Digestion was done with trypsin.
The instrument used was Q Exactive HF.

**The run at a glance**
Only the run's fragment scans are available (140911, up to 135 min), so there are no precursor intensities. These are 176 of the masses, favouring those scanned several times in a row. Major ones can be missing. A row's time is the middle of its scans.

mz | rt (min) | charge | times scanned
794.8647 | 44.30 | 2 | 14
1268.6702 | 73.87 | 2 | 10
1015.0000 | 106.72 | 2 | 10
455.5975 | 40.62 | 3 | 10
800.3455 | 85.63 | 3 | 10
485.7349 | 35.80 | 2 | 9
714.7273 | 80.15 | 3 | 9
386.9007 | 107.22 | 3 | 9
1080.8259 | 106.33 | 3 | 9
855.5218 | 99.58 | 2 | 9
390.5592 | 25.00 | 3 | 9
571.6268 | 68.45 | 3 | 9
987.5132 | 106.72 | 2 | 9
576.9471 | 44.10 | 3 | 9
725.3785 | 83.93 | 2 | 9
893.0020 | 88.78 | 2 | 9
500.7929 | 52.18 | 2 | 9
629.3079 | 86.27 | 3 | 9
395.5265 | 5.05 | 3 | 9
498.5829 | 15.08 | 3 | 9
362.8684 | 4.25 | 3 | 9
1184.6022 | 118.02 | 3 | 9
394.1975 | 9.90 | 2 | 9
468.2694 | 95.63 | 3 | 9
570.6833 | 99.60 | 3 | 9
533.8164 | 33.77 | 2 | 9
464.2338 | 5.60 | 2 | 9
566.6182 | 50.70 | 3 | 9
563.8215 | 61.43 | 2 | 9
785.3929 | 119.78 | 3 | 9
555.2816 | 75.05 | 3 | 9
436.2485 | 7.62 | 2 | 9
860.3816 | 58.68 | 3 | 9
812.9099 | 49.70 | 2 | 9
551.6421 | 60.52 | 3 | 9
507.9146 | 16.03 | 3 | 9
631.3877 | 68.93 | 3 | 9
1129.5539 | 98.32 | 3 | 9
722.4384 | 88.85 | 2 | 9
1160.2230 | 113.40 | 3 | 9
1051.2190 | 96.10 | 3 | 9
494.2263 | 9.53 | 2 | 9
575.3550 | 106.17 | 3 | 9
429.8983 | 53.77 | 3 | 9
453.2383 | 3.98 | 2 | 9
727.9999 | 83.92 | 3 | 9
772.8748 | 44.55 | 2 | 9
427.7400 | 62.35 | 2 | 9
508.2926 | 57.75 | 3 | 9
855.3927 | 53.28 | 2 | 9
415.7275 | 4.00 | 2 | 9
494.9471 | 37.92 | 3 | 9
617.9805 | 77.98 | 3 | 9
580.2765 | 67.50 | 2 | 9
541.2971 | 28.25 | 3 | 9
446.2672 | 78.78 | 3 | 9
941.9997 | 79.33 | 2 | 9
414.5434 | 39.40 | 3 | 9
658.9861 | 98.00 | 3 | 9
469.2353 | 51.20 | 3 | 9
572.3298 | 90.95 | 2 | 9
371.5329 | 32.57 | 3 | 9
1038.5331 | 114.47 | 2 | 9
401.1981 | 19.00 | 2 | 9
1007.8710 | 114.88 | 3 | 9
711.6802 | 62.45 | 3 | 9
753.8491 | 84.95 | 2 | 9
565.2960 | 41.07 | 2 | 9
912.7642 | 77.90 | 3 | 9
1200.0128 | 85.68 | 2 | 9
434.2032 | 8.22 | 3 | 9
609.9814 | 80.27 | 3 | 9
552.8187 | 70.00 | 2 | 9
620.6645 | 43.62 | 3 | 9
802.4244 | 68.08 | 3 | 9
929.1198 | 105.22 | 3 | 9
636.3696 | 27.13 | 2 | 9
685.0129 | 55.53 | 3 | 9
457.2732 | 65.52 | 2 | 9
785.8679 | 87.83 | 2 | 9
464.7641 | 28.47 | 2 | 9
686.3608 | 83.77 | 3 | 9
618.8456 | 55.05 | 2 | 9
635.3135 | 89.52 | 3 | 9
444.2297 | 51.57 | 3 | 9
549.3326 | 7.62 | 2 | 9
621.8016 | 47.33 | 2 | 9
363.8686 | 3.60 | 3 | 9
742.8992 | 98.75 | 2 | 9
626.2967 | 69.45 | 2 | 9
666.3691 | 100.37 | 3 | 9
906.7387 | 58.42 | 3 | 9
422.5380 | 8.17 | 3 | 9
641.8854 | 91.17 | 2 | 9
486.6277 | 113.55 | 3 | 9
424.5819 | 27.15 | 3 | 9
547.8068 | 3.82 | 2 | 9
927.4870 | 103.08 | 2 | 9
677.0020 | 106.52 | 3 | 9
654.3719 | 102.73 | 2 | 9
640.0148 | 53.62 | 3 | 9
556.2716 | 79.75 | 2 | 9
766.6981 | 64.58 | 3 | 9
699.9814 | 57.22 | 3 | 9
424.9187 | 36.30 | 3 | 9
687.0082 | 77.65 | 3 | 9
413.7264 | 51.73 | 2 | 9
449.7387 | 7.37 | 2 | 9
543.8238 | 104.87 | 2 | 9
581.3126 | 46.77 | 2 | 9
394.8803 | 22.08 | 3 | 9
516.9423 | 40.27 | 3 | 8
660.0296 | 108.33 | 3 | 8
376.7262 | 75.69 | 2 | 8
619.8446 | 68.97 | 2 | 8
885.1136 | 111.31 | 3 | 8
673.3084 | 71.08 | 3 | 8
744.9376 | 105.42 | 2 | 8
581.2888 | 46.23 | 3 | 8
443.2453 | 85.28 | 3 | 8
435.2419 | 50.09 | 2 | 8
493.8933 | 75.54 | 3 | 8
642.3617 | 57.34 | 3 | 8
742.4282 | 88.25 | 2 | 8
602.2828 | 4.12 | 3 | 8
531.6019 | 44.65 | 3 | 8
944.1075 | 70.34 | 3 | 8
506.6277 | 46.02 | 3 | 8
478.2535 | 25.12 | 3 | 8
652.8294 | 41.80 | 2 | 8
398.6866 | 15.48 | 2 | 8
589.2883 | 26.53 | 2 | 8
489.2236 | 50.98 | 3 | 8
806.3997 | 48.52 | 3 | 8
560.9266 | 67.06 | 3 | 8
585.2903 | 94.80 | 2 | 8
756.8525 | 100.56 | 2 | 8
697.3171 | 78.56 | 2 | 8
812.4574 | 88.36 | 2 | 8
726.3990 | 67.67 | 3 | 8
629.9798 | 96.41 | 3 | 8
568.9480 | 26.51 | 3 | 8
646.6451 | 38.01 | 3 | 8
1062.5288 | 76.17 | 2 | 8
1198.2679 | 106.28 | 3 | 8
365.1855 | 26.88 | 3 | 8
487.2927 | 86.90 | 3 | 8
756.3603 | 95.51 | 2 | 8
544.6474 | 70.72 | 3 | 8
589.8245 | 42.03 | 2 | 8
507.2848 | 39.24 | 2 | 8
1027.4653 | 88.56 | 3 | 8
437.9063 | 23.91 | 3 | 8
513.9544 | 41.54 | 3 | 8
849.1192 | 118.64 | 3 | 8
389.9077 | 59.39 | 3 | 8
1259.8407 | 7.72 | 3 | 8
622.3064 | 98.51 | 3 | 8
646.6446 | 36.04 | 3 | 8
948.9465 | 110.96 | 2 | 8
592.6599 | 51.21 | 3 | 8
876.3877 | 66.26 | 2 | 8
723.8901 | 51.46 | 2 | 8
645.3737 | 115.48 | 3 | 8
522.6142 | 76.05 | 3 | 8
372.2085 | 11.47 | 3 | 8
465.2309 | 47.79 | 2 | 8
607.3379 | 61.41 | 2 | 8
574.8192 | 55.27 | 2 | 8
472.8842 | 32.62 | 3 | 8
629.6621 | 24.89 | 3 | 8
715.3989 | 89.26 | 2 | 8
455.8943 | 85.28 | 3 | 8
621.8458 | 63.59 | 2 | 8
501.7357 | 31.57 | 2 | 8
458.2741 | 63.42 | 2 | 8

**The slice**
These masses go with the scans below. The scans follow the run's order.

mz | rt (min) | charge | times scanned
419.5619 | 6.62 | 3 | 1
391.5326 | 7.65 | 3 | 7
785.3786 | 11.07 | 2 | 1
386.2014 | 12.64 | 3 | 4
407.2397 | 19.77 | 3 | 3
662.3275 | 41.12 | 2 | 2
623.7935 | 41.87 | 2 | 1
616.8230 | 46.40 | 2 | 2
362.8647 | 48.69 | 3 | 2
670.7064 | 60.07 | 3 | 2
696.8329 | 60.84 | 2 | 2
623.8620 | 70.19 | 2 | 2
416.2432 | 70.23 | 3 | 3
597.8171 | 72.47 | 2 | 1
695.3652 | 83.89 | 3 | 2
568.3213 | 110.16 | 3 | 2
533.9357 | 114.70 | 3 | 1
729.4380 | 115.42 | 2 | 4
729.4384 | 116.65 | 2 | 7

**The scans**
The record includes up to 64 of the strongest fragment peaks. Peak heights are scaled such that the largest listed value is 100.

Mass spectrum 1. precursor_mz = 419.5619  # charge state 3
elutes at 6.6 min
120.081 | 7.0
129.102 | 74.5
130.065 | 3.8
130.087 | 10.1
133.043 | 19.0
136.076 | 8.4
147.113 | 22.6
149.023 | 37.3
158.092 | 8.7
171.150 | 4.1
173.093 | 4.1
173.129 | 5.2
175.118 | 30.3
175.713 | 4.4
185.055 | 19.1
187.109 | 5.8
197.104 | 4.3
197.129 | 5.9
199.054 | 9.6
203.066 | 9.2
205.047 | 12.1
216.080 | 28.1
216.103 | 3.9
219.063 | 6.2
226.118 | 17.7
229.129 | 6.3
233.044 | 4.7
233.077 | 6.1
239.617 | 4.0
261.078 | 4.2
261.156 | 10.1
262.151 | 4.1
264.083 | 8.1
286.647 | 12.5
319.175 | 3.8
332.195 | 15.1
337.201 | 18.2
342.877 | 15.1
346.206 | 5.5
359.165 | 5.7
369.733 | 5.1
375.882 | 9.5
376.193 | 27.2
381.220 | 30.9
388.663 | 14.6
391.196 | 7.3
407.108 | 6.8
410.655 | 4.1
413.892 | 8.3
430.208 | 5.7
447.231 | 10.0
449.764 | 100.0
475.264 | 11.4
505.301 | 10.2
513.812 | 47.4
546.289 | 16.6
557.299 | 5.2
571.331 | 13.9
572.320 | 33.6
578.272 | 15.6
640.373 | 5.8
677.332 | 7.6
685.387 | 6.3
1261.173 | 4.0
Best candidate: DDKGRIPVNSR
Estimated confidence: almost certain, 99%
Identified fragments: y1-NH3 = 158.092 | y1 = 175.118 | a2 = 203.066 | y4-H2O(2+) = 229.129 | y2 = 262.151 | b5(2+) = 286.647 | y9(3+) = 342.877 | y3-NH3 = 359.165 | y3 = 376.193 | y10(3+) = 381.220 | precursor-NH3(3+) = 413.892 | y8(2+) = 449.764 | y4 = 475.264 | y9-NH3(2+) = 505.301 | y9(2+) = 513.812 | y10(2+) = 571.331 | y5 = 572.320 | y6 = 685.387

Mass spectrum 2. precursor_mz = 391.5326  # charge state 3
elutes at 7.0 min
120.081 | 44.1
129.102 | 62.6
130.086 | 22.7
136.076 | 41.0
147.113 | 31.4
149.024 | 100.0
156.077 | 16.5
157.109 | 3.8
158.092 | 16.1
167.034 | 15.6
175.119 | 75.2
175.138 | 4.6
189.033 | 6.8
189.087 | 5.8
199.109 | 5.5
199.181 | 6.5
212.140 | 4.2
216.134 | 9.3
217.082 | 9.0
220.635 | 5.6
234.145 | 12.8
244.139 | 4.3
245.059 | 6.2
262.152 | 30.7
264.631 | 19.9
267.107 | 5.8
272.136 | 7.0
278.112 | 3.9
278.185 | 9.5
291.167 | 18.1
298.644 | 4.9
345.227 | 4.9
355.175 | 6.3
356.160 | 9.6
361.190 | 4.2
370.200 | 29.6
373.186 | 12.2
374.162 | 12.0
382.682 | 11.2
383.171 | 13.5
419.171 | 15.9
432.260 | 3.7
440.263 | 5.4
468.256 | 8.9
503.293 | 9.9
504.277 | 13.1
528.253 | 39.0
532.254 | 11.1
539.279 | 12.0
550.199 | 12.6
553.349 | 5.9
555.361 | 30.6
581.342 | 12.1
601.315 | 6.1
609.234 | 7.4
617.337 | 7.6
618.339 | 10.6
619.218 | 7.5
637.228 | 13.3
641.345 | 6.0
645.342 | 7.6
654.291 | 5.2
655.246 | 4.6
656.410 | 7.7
Best candidate: RDM[+15.9949]IIHESR
Estimated confidence: almost certain, 99%
Identified fragments: y1-H2O = 157.109 | y1-NH3 = 158.092 | y1 = 175.119 | a2 = 244.139 | y2 = 262.152 | y4(2+) = 264.631 | b2 = 272.136 | b3-CH4SO = 355.175 | precursor-CH4SO(3+) = 370.200 | y3-H2O = 373.186 | b3 = 419.171 | b4-CH4SO = 468.256 | y4 = 528.253 | b4 = 532.254 | b5-CH4SO = 581.342 | b5 = 645.342

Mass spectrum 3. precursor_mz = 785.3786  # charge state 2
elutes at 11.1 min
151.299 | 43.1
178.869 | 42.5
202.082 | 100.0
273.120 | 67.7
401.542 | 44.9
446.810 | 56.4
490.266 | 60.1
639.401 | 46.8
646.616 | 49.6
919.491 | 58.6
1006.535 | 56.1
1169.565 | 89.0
Best candidate: SNAQYSTTVQSQKQ
Estimated confidence: highly likely, 90%
Identified fragments: b2 = 202.082 | b3 = 273.120 | y4 = 490.266 | y8 = 919.491 | y9 = 1006.535 | y10 = 1169.565

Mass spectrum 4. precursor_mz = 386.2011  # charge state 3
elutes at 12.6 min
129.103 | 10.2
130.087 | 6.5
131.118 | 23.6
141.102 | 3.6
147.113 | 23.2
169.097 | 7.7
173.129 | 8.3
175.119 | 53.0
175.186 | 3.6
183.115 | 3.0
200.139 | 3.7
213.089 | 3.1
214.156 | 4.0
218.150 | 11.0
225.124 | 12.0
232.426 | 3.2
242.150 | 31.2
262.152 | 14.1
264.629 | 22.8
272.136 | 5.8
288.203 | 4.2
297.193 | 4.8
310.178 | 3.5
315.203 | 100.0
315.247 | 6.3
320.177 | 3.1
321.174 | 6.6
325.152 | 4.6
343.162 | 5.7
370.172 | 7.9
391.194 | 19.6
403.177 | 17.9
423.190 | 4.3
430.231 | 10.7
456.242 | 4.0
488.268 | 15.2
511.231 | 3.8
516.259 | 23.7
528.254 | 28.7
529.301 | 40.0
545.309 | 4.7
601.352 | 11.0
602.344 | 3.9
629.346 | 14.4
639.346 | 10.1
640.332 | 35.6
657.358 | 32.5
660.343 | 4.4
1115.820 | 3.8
Against scan 2, the neutral mass is about 15.99 Da lighter. Shared peaks include that scan's b2, y1, y2, y4 and y4(2+). Shifted by that mass: that scan's b3 to 403.177, b4 to 516.259, b5 to 629.346.
Best candidate: RDMIIHESR
Estimated confidence: almost certain, 99%
Identified fragments: y1 = 175.119 | y2 = 262.152 | y4(2+) = 264.629 | b2 = 272.136 | y5(2+) = 321.174 | y3 = 391.194 | b3 = 403.177 | a4 = 488.268 | y4-NH3 = 511.231 | b4 = 516.259 | y4 = 528.254 | a5 = 601.352 | b5 = 629.346

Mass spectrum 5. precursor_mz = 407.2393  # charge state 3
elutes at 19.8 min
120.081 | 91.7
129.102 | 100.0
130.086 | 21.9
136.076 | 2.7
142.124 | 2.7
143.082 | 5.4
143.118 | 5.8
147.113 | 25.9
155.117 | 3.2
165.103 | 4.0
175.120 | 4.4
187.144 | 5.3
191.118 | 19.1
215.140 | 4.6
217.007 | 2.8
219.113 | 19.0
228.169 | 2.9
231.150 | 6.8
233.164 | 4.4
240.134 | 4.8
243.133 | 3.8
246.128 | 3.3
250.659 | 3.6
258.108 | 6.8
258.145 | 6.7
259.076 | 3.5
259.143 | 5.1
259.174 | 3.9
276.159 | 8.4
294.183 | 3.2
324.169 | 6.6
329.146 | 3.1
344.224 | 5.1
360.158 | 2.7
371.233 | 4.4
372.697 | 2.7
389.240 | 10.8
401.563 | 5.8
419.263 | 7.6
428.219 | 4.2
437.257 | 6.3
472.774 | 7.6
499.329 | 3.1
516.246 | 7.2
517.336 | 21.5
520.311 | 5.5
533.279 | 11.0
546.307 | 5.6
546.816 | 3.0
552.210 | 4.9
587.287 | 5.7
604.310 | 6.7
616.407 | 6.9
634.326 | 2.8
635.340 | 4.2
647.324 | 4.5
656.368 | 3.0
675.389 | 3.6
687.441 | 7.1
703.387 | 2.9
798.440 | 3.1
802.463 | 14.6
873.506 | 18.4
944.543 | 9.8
Best candidate: KFAENLKELK
Estimated confidence: highly likely, 95%
Identified fragments: imm. F = 120.081 | y1-H2O = 129.102 | y1-NH3 = 130.086 | y1 = 147.113 | b3-H2O(2+) = 165.103 | int(FA-CO) = 191.118 | int(EL-CO) = 215.140 | int(FA) = 219.113 | int(KE-H2O) = 240.134 | int(EL) = 243.133 | y4-NH3(2+) = 250.659 | int(KE) = 258.145 | b2-NH3 = 259.143 | y4(2+) = 259.174 | y3-H2O = 371.233 | y3 = 389.240 | precursor-NH3(3+) = 401.563 | y7(2+) = 437.257 | y8(2+) = 472.774 | y4-H2O = 499.329 | y4 = 517.336 | y9(2+) = 546.307 | y7 = 873.506 | y8 = 944.543

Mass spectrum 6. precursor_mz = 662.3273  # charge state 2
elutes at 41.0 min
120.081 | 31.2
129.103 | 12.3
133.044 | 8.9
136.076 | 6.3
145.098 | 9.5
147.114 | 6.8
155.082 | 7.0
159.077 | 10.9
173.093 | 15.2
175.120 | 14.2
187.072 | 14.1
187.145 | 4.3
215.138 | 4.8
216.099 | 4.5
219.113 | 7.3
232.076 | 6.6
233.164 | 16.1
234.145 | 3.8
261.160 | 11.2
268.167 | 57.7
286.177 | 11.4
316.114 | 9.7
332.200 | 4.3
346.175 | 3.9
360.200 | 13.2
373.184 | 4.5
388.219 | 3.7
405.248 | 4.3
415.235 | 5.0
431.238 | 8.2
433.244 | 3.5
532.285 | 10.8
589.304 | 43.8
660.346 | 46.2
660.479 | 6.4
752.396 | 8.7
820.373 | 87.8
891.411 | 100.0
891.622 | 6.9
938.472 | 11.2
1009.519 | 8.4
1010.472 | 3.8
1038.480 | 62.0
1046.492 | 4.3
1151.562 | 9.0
Best candidate: ATLFAC[+57.0215]AGTAGQR
Estimated confidence: almost certain, 99%
Identified fragments: imm. F = 120.081 | imm. C(cam) = 133.044 | a2 = 145.098 | b2-H2O = 155.082 | int(GT) = 159.077 | b2 = 173.093 | y1 = 175.120 | int(TL-CO) = 187.145 | int(TL) = 215.138 | int(FA) = 219.113 | int(AC[+57.0215]) = 232.076 | int(LF-CO) = 233.164 | int(LF) = 261.160 | b3-H2O = 268.167 | b3 = 286.177 | int(LFA) = 332.200 | y3 = 360.200 | a4 = 405.248 | b4-H2O = 415.235 | y4 = 431.238 | b4 = 433.244 | y5 = 532.285 | y6 = 589.304 | y7 = 660.346 | y8 = 820.373 | y9 = 891.411 | y10 = 1038.480 | y11 = 1151.562

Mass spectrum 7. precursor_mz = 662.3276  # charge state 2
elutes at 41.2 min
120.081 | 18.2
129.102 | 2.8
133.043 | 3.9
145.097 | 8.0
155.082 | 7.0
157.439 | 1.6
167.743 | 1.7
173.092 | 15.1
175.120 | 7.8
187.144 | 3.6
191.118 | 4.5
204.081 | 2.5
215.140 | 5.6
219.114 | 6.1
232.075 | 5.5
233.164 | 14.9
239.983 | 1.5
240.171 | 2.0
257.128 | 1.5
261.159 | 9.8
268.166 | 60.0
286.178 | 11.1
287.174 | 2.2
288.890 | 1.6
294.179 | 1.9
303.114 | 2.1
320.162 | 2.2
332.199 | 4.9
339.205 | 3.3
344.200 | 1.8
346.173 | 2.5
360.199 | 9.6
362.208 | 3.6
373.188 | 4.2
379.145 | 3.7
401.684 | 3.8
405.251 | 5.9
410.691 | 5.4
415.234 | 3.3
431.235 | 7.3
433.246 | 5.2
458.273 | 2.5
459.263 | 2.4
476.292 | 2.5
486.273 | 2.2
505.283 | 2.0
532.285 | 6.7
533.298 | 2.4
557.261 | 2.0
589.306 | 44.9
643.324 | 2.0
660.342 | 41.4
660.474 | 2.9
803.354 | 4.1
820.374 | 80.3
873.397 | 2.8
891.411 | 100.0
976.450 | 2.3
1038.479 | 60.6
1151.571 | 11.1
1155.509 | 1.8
Same precursor as scan 6 and at about the same time. The peaks in common include scan 6's y4, y5, y6, y7, y8, y9, y10 and y11.
Best candidate: ATLFAC[+57.0215]AGTAGQR
Estimated confidence: almost certain, 99%
Identified fragments: imm. F = 120.081 | imm. C(cam) = 133.043 | a2 = 145.097 | b2-H2O = 155.082 | b2 = 173.092 | y1 = 175.120 | int(TL-CO) = 187.144 | int(FA-CO) = 191.118 | int(AC[+57.0215]-CO) = 204.081 | int(TL) = 215.140 | int(FA) = 219.114 | int(AC[+57.0215]) = 232.075 | int(LF-CO) = 233.164 | int(LF) = 261.159 | b3-H2O = 268.166 | b3 = 286.178 | int(AC[+57.0215]A) = 303.114 | int(LFA) = 332.199 | int(TLF-H2O) = 344.200 | y3 = 360.199 | int(TLF) = 362.208 | int(FAC[+57.0215]) = 379.145 | y8-H2O(2+) = 401.684 | a4 = 405.251 | y8(2+) = 410.691 | b4-H2O = 415.234 | y4 = 431.235 | b4 = 433.246 | b5-H2O = 486.273 | y5 = 532.285 | y6 = 589.306 | y7 = 660.342 | y8-NH3 = 803.354 | y8 = 820.374 | y9-H2O = 873.397 | y9 = 891.411 | y10 = 1038.479 | y11 = 1151.571

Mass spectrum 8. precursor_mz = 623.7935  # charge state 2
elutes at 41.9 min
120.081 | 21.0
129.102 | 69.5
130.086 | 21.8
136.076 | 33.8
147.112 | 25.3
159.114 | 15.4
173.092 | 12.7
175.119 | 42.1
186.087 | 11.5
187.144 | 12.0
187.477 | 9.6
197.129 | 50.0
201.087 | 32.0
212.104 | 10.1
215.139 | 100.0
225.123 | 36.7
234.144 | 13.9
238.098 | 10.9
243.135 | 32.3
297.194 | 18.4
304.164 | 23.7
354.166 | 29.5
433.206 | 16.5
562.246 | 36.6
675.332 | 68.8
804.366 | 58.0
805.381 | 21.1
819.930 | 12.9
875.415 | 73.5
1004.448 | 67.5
Best candidate: ELEAELEEER
Estimated confidence: almost certain, 99%
Identified fragments: int(EA-CO) = 173.092 | y1 = 175.119 | int(EA) = 201.087 | a2 = 215.139 | b2-H2O = 225.123 | b2 = 243.135 | y2 = 304.164 | b3-H2O = 354.166 | y3 = 433.206 | y4 = 562.246 | y5 = 675.332 | y6 = 804.366 | y7 = 875.415 | y8 = 1004.448

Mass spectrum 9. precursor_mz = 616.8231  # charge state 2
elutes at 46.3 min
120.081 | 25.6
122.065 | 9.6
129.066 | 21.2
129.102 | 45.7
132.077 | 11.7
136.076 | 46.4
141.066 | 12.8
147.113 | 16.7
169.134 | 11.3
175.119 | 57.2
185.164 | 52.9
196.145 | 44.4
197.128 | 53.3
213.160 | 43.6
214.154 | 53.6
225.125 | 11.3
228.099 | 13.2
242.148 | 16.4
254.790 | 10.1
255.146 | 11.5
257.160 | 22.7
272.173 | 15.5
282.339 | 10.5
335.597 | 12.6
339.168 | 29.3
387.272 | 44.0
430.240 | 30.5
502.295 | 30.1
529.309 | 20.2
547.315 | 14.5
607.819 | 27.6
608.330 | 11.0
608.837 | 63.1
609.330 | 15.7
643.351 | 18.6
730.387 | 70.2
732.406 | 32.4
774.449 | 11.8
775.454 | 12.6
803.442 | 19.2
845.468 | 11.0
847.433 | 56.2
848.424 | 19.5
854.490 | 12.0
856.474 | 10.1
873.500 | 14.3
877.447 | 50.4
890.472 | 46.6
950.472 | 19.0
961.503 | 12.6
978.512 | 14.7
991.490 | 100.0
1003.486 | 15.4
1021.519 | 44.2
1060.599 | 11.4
Best candidate: QINFSNVSAPR
Estimated confidence: almost certain, 99%
Identified fragments: imm. F = 120.081 | y1 = 175.119 | a2 = 214.154 | b2-NH3 = 225.125 | b2 = 242.148 | y2-NH3 = 255.146 | y2 = 272.173 | b3-NH3 = 339.168 | y4 = 430.240 | y5 = 529.309 | precursor-H2O(2+) = 607.819 | y6 = 643.351 | y7 = 730.387 | y8 = 877.447 | y9 = 991.490

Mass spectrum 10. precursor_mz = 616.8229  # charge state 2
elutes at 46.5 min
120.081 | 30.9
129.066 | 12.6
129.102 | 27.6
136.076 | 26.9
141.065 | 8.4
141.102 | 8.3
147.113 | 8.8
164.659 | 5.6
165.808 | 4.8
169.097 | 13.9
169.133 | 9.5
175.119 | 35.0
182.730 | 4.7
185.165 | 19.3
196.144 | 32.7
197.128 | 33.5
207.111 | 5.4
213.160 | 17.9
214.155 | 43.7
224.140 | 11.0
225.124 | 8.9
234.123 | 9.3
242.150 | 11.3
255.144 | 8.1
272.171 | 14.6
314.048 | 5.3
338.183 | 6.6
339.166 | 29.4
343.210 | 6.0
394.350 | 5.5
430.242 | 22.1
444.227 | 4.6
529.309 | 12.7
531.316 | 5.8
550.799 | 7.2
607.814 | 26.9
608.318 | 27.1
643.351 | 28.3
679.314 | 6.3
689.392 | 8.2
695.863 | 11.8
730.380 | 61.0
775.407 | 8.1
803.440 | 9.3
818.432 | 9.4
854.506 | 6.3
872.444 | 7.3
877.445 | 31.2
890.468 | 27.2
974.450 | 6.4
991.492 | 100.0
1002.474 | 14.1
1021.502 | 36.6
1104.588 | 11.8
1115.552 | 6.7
The same precursor as scan 9 and at about the same time. The peaks in common include that scan's y1, y2, y4, y5, y6, y7, y8 and y9.
Best candidate: QINFSNVSAPR
Estimated confidence: almost certain, 99%
Identified fragments: imm. F = 120.081 | int(AP-CO) = 141.102 | int(AP) = 169.097 | y1 = 175.119 | a2 = 214.155 | b2-H2O = 224.140 | b2-NH3 = 225.124 | b2 = 242.150 | y2-NH3 = 255.144 | y2 = 272.171 | b3-H2O = 338.183 | b3-NH3 = 339.166 | y3 = 343.210 | y4 = 430.242 | y5 = 529.309 | precursor-H2O(2+) = 607.814 | precursor-NH3(2+) = 608.318 | y6 = 643.351 | y7 = 730.380 | y8 = 877.445 | y9 = 991.492 | y10 = 1104.588

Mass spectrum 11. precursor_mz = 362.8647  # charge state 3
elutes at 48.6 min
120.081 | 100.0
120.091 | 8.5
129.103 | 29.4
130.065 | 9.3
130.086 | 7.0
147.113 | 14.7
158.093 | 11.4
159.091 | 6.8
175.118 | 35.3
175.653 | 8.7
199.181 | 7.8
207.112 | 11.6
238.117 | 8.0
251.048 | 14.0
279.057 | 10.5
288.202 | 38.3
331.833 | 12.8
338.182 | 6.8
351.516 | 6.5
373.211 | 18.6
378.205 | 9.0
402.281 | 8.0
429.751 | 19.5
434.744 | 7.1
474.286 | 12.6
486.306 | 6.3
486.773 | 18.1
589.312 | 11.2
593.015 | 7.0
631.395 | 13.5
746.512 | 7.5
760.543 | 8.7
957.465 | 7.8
Best candidate: NNLRDWLR
Estimated confidence: almost certain, 99%
Identified fragments: y1-NH3 = 158.093 | imm. W = 159.091 | y1 = 175.118 | y2 = 288.202 | y5(2+) = 373.211 | y6(2+) = 429.751 | y3 = 474.286 | y7(2+) = 486.773 | y4 = 589.312

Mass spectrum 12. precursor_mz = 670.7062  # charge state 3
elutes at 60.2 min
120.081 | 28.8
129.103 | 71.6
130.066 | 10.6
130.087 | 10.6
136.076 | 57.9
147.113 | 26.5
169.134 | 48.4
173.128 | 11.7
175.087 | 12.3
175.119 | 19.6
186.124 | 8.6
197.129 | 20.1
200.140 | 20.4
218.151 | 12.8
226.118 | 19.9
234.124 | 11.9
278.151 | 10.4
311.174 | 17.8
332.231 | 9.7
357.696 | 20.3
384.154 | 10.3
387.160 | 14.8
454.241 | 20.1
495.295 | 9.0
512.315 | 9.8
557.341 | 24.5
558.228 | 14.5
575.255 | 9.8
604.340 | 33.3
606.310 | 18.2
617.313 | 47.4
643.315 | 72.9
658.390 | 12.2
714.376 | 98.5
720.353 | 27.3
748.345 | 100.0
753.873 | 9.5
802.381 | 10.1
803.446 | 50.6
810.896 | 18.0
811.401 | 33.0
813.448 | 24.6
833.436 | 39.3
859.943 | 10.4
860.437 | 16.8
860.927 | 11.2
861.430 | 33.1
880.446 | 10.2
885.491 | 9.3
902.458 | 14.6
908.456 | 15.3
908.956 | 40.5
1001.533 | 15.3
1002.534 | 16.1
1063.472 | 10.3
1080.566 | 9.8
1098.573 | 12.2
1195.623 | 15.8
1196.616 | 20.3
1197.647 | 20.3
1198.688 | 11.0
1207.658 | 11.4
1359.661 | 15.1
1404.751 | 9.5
Best candidate: KVGINYQPPTVVPNGDLAK
Estimated confidence: highly likely, 90%
Identified fragments: y1-H2O = 129.103 | y1-NH3 = 130.087 | imm. Y = 136.076 | y1 = 147.113 | y2-H2O = 200.140 | y2 = 218.151 | int(VPN) = 311.174 | y7(2+) = 357.696 | int(PNGD) = 384.154 | b5-NH3 = 495.295 | b5 = 512.315 | y12(2+) = 604.340 | y7 = 714.376 | b7 = 803.446 | y8 = 813.448 | b10-H2O = 1080.566 | b10 = 1098.573 | b11 = 1197.647 | y12 = 1207.658

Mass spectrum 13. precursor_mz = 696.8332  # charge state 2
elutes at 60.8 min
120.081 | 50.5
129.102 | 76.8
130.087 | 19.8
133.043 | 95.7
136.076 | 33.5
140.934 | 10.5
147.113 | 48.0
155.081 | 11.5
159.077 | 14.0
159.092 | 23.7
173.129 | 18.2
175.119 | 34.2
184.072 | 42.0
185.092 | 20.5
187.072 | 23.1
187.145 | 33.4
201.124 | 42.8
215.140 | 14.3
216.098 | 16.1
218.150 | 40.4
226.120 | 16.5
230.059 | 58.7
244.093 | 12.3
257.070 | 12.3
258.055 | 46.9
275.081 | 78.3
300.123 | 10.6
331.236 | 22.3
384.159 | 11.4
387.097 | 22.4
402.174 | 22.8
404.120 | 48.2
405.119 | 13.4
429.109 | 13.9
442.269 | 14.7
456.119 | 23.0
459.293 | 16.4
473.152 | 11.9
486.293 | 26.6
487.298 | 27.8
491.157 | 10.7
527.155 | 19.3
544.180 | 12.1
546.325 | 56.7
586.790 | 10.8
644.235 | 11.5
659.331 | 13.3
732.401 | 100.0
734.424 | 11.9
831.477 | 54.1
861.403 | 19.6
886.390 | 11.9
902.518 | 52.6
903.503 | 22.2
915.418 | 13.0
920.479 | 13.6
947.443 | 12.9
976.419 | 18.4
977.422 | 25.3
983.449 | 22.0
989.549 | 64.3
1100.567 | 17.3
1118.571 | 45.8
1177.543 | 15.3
Best candidate: C[+57.0215]NESAVWSQLAK
Estimated confidence: almost certain, 99%
Identified fragments: y1-H2O = 129.102 | y1-NH3 = 130.087 | a1 = 133.043 | y1 = 147.113 | int(SA) = 159.077 | imm. W = 159.092 | y2-NH3 = 201.124 | int(SQ) = 216.098 | y2 = 218.150 | int(NE) = 244.093 | b2-H2O = 257.070 | b2-NH3 = 258.055 | b2 = 275.081 | y3 = 331.236 | b3-NH3 = 387.097 | b3 = 404.120 | y4-NH3 = 442.269 | y4 = 459.293 | b4-H2O = 473.152 | b4 = 491.157 | b5-H2O = 544.180 | y5 = 546.325 | b6-NH3 = 644.235 | y6 = 732.401 | y7 = 831.477 | y8 = 902.518 | y9 = 989.549 | y10-H2O = 1100.567 | y10 = 1118.571

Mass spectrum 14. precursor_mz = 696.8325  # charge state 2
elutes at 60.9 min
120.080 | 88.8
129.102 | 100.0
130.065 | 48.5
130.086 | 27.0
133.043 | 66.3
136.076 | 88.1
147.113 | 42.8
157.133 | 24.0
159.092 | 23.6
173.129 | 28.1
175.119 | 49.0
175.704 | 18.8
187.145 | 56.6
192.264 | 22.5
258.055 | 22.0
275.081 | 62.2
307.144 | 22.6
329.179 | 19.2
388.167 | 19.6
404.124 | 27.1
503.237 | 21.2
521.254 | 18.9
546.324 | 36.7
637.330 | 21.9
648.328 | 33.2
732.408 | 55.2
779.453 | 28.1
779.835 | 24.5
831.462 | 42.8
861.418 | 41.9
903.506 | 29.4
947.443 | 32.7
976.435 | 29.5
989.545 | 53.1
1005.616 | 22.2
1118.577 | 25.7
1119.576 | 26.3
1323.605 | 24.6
The same precursor as scan 13 and at about the same time. Shared peaks include that scan's b2, b3, y1, y5, y6, y7, y9 and y10.
Best candidate: C[+57.0215]NESAVWSQLAK
Estimated confidence: almost certain, 99%
Identified fragments: y1-H2O = 129.102 | y1-NH3 = 130.086 | a1 = 133.043 | y1 = 147.113 | imm. W = 159.092 | b2-NH3 = 258.055 | b2 = 275.081 | int(SQL) = 329.179 | b3 = 404.124 | y5 = 546.324 | y6 = 732.408 | y7 = 831.462 | y9 = 989.545 | y10 = 1118.577 | y10 M+1 = 1119.576

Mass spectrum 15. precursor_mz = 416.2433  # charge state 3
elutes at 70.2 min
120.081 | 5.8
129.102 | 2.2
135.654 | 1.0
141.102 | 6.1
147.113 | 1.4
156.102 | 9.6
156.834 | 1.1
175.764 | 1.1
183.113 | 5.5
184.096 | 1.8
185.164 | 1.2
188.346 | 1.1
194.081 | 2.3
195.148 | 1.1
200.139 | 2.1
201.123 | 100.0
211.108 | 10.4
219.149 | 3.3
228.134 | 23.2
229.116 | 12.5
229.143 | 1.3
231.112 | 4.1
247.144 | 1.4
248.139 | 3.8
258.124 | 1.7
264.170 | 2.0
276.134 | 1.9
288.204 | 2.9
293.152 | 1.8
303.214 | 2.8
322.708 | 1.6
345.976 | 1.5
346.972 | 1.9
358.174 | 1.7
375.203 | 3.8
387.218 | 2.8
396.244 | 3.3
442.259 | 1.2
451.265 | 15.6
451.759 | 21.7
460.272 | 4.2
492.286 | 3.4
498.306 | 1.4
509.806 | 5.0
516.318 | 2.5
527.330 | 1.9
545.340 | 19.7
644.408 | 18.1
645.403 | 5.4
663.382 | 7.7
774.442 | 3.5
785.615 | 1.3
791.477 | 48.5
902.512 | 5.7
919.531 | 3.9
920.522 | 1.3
Best candidate: DIVQFVELRK
Estimated confidence: almost certain, 99%
Identified fragments: imm. F = 120.081 | y1-H2O = 129.102 | y1 = 147.113 | y3-NH3(2+) = 200.139 | a2 = 201.123 | b2-H2O = 211.108 | int(FV-CO) = 219.149 | int(VQ) = 228.134 | b2 = 229.116 | int(FV) = 247.144 | int(QF-CO) = 248.139 | y4-H2O(2+) = 264.170 | int(QF) = 276.134 | y2 = 303.214 | y5(2+) = 322.708 | int(VQF) = 375.203 | y6(2+) = 396.244 | y7-H2O(2+) = 451.265 | y7-NH3(2+) = 451.759 | y7(2+) = 460.272 | int(VELR) = 498.306 | y8(2+) = 509.806 | y4-H2O = 527.330 | y4 = 545.340 | y5 = 644.408 | y6 = 791.477 | y7-NH3 = 902.512 | y7 = 919.531

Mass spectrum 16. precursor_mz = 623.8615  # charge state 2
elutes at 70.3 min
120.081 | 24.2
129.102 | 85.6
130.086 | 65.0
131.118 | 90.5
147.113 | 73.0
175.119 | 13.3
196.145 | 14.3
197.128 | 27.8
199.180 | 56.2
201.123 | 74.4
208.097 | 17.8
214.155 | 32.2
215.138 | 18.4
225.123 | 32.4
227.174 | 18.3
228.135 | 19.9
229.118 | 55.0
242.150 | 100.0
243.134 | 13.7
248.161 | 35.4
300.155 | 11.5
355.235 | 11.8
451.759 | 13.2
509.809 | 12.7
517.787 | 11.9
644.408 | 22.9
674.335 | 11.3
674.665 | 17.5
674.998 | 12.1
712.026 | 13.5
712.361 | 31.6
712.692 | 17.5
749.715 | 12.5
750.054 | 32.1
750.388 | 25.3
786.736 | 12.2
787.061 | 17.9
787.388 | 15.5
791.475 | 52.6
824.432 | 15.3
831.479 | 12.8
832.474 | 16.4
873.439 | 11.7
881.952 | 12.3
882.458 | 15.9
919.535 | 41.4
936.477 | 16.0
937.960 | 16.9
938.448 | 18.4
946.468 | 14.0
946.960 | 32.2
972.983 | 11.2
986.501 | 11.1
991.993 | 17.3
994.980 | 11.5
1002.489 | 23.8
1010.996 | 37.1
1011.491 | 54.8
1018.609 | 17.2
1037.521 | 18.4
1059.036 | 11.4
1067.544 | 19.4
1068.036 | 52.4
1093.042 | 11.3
The same neutral mass as scan 15, in a different charge state and at about the same time. Shared peaks include that scan's b2, y1, y5, y6, y7 and y8(2+).
Best candidate: DIVQFVELRK
Estimated confidence: almost certain, 99%
Identified fragments: imm. F = 120.081 | y1-H2O = 129.102 | y1-NH3 = 130.086 | y1 = 147.113 | a2 = 201.123 | b2 = 229.118 | y7-NH3(2+) = 451.759 | y8(2+) = 509.809 | y5 = 644.408 | y6 = 791.475 | y7 = 919.535 | y8 = 1018.609

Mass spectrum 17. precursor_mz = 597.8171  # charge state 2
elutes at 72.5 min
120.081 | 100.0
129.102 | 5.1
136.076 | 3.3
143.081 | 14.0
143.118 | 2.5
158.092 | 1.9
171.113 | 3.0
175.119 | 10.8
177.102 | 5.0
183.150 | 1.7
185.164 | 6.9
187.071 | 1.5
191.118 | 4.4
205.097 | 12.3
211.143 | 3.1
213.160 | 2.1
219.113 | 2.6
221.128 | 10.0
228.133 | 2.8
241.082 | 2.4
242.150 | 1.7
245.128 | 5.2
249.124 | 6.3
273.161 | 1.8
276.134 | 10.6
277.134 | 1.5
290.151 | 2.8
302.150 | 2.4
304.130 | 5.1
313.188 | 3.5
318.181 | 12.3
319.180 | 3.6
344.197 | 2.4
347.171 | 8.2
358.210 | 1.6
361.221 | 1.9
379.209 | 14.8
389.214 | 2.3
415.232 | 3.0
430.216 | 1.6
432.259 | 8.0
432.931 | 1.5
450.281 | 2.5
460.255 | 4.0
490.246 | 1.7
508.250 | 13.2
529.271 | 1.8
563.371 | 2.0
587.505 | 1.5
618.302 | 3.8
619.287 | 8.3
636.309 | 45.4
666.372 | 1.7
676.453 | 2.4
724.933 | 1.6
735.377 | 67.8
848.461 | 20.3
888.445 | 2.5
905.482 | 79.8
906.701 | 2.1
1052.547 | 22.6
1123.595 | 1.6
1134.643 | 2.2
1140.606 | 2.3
Best candidate: AAFGLVQEGFR
Estimated confidence: almost certain, 99%
Identified fragments: imm. F = 120.081 | b2 = 143.081 | int(GL-CO) = 143.118 | y1-NH3 = 158.092 | int(GL) = 171.113 | y1 = 175.119 | int(FG-CO) = 177.102 | int(LV-CO) = 185.164 | int(EG) = 187.071 | int(AF-CO) = 191.118 | int(FG) = 205.097 | int(LV) = 213.160 | int(AF) = 219.113 | int(VQ) = 228.133 | int(AFG) = 276.134 | b3 = 290.151 | int(FGL) = 318.181 | b4 = 347.171 | y3 = 379.209 | a5 = 432.259 | b5 = 460.255 | y4 = 508.250 | y5-H2O = 618.302 | y5-NH3 = 619.287 | y5 = 636.309 | y6 = 735.377 | y7 = 848.461 | y8 = 905.482 | y9 = 1052.547 | y10 = 1123.595

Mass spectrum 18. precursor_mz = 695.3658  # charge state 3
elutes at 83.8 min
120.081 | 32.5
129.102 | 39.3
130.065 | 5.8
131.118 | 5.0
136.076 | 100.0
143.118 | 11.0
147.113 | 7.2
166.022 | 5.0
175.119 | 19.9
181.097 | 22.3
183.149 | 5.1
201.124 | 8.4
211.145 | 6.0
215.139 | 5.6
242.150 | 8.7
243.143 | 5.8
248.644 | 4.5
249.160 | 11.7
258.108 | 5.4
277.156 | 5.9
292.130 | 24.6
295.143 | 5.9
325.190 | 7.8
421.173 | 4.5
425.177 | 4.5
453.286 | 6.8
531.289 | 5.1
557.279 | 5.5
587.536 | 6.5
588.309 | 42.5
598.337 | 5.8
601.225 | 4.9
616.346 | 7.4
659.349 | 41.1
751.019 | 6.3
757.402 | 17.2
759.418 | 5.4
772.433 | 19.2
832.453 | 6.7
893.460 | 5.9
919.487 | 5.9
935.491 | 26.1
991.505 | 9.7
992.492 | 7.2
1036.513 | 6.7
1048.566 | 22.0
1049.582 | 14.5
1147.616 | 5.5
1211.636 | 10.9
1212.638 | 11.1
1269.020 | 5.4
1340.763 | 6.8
Best candidate: YQEPLNKYIYLAGLQDR
Estimated confidence: almost certain, 99%
Identified fragments: imm. Y = 136.076 | y1 = 175.119 | int(PL-CO) = 183.149 | int(PL) = 211.145 | int(LQ) = 242.150 | int(NK) = 243.143 | int(YI-CO) = 249.160 | int(QE) = 258.108 | int(YI) = 277.156 | b2 = 292.130 | int(PLN) = 325.190 | b3 = 421.173 | int(PLNK) = 453.286 | y4 = 531.289 | y5 = 588.309 | int(PLNKY) = 616.346 | y6 = 659.349 | y7 = 772.433 | y14(2+) = 832.453 | y8 = 935.491 | b8 = 1036.513 | y9 = 1048.566 | y10 = 1211.636 | y10 M+1 = 1212.638

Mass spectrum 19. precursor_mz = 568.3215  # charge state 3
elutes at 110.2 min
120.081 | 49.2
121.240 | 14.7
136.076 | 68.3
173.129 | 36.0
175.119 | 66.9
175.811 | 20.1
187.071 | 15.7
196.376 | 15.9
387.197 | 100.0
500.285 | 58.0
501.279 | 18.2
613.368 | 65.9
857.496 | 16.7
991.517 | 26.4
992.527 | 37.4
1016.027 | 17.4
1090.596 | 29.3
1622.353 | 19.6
Best candidate: NGIIHILDDVLLPDR
Estimated confidence: highly likely, 90%
Identified fragments: y1 = 175.119 | y3 = 387.197 | y4 = 500.285 | y5 = 613.368 | b9 = 991.517 | b10 = 1090.596

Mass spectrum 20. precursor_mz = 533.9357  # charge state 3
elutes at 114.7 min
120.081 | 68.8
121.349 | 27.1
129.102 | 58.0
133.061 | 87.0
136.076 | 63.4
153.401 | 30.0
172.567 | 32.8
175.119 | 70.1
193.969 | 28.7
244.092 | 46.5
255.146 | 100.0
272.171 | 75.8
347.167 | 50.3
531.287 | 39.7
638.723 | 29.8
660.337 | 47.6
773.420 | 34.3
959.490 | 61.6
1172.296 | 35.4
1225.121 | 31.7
Best candidate: DQFLHWIEALGDR
Estimated confidence: almost certain, 99%
Identified fragments: imm. F = 120.081 | y1 = 175.119 | b2 = 244.092 | y3 = 347.167 | y5 = 531.287 | y6 = 660.337 | y7 = 773.420 | y8 = 959.490

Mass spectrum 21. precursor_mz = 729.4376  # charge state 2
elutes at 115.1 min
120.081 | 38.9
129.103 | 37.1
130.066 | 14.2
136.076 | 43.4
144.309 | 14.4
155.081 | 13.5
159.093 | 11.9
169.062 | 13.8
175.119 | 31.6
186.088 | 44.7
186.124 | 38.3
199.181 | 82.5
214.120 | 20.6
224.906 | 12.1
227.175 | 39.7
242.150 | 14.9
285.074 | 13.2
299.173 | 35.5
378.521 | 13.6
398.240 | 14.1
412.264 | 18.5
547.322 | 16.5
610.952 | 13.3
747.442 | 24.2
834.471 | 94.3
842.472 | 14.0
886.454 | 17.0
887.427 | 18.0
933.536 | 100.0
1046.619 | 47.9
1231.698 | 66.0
Best candidate: LIGQIVSSITASLR
Estimated confidence: almost certain, 99%
Identified fragments: y1 = 175.119 | int(GQ) = 186.088 | a2 = 199.181 | b2 = 227.175 | int(QI) = 242.150 | int(IGQ) = 299.173 | int(GQIV) = 398.240 | y5 = 547.322 | y7 = 747.442 | y8 = 834.471 | y9 = 933.536 | y10 = 1046.619 | y12 = 1231.698

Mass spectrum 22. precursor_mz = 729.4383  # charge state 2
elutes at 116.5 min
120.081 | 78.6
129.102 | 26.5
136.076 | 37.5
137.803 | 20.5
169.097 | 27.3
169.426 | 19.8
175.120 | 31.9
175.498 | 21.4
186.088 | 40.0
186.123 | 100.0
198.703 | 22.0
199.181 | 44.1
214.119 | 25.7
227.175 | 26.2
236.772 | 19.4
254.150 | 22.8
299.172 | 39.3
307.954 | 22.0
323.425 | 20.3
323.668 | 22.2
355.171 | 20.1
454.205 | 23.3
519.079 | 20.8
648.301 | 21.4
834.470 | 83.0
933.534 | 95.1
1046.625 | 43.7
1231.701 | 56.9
The same precursor as scan 21. Shared peaks include scan 21's b2, y1, y8, y9, y10 and y12.
Best candidate: LIGQIVSSITASLR
Estimated confidence: highly likely, 90%
Identified fragments: y1 = 175.120 | a2 = 199.181 | b2 = 227.175 | int(IGQ) = 299.172 | y8 = 834.470 | y9 = 933.534 | y10 = 1046.625 | y12 = 1231.701

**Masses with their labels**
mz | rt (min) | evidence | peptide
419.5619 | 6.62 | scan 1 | DDKGRIPVNSR
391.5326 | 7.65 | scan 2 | RDM[+15.9949]IIHESR
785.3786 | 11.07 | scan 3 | SNAQYSTTVQSQKQ
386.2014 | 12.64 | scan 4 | RDMIIHESR
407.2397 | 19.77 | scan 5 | KFAENLKELK
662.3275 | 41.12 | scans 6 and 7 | ATLFAC[+57.0215]AGTAGQR
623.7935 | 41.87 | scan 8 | ELEAELEEER
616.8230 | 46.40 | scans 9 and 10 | QINFSNVSAPR
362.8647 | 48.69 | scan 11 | NNLRDWLR
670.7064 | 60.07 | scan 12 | KVGINYQPPTVVPNGDLAK
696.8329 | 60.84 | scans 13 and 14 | C[+57.0215]NESAVWSQLAK
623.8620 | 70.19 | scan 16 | DIVQFVELRK
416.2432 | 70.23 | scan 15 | DIVQFVELRK
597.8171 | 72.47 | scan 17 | AAFGLVQEGFR
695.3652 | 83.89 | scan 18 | YQEPLNKYIYLAGLQDR
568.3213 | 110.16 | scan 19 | NGIIHILDDVLLPDR
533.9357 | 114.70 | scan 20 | DQFLHWIEALGDR
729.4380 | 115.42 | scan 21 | LIGQIVSSITASLR
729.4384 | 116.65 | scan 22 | LIGQIVSSITASLR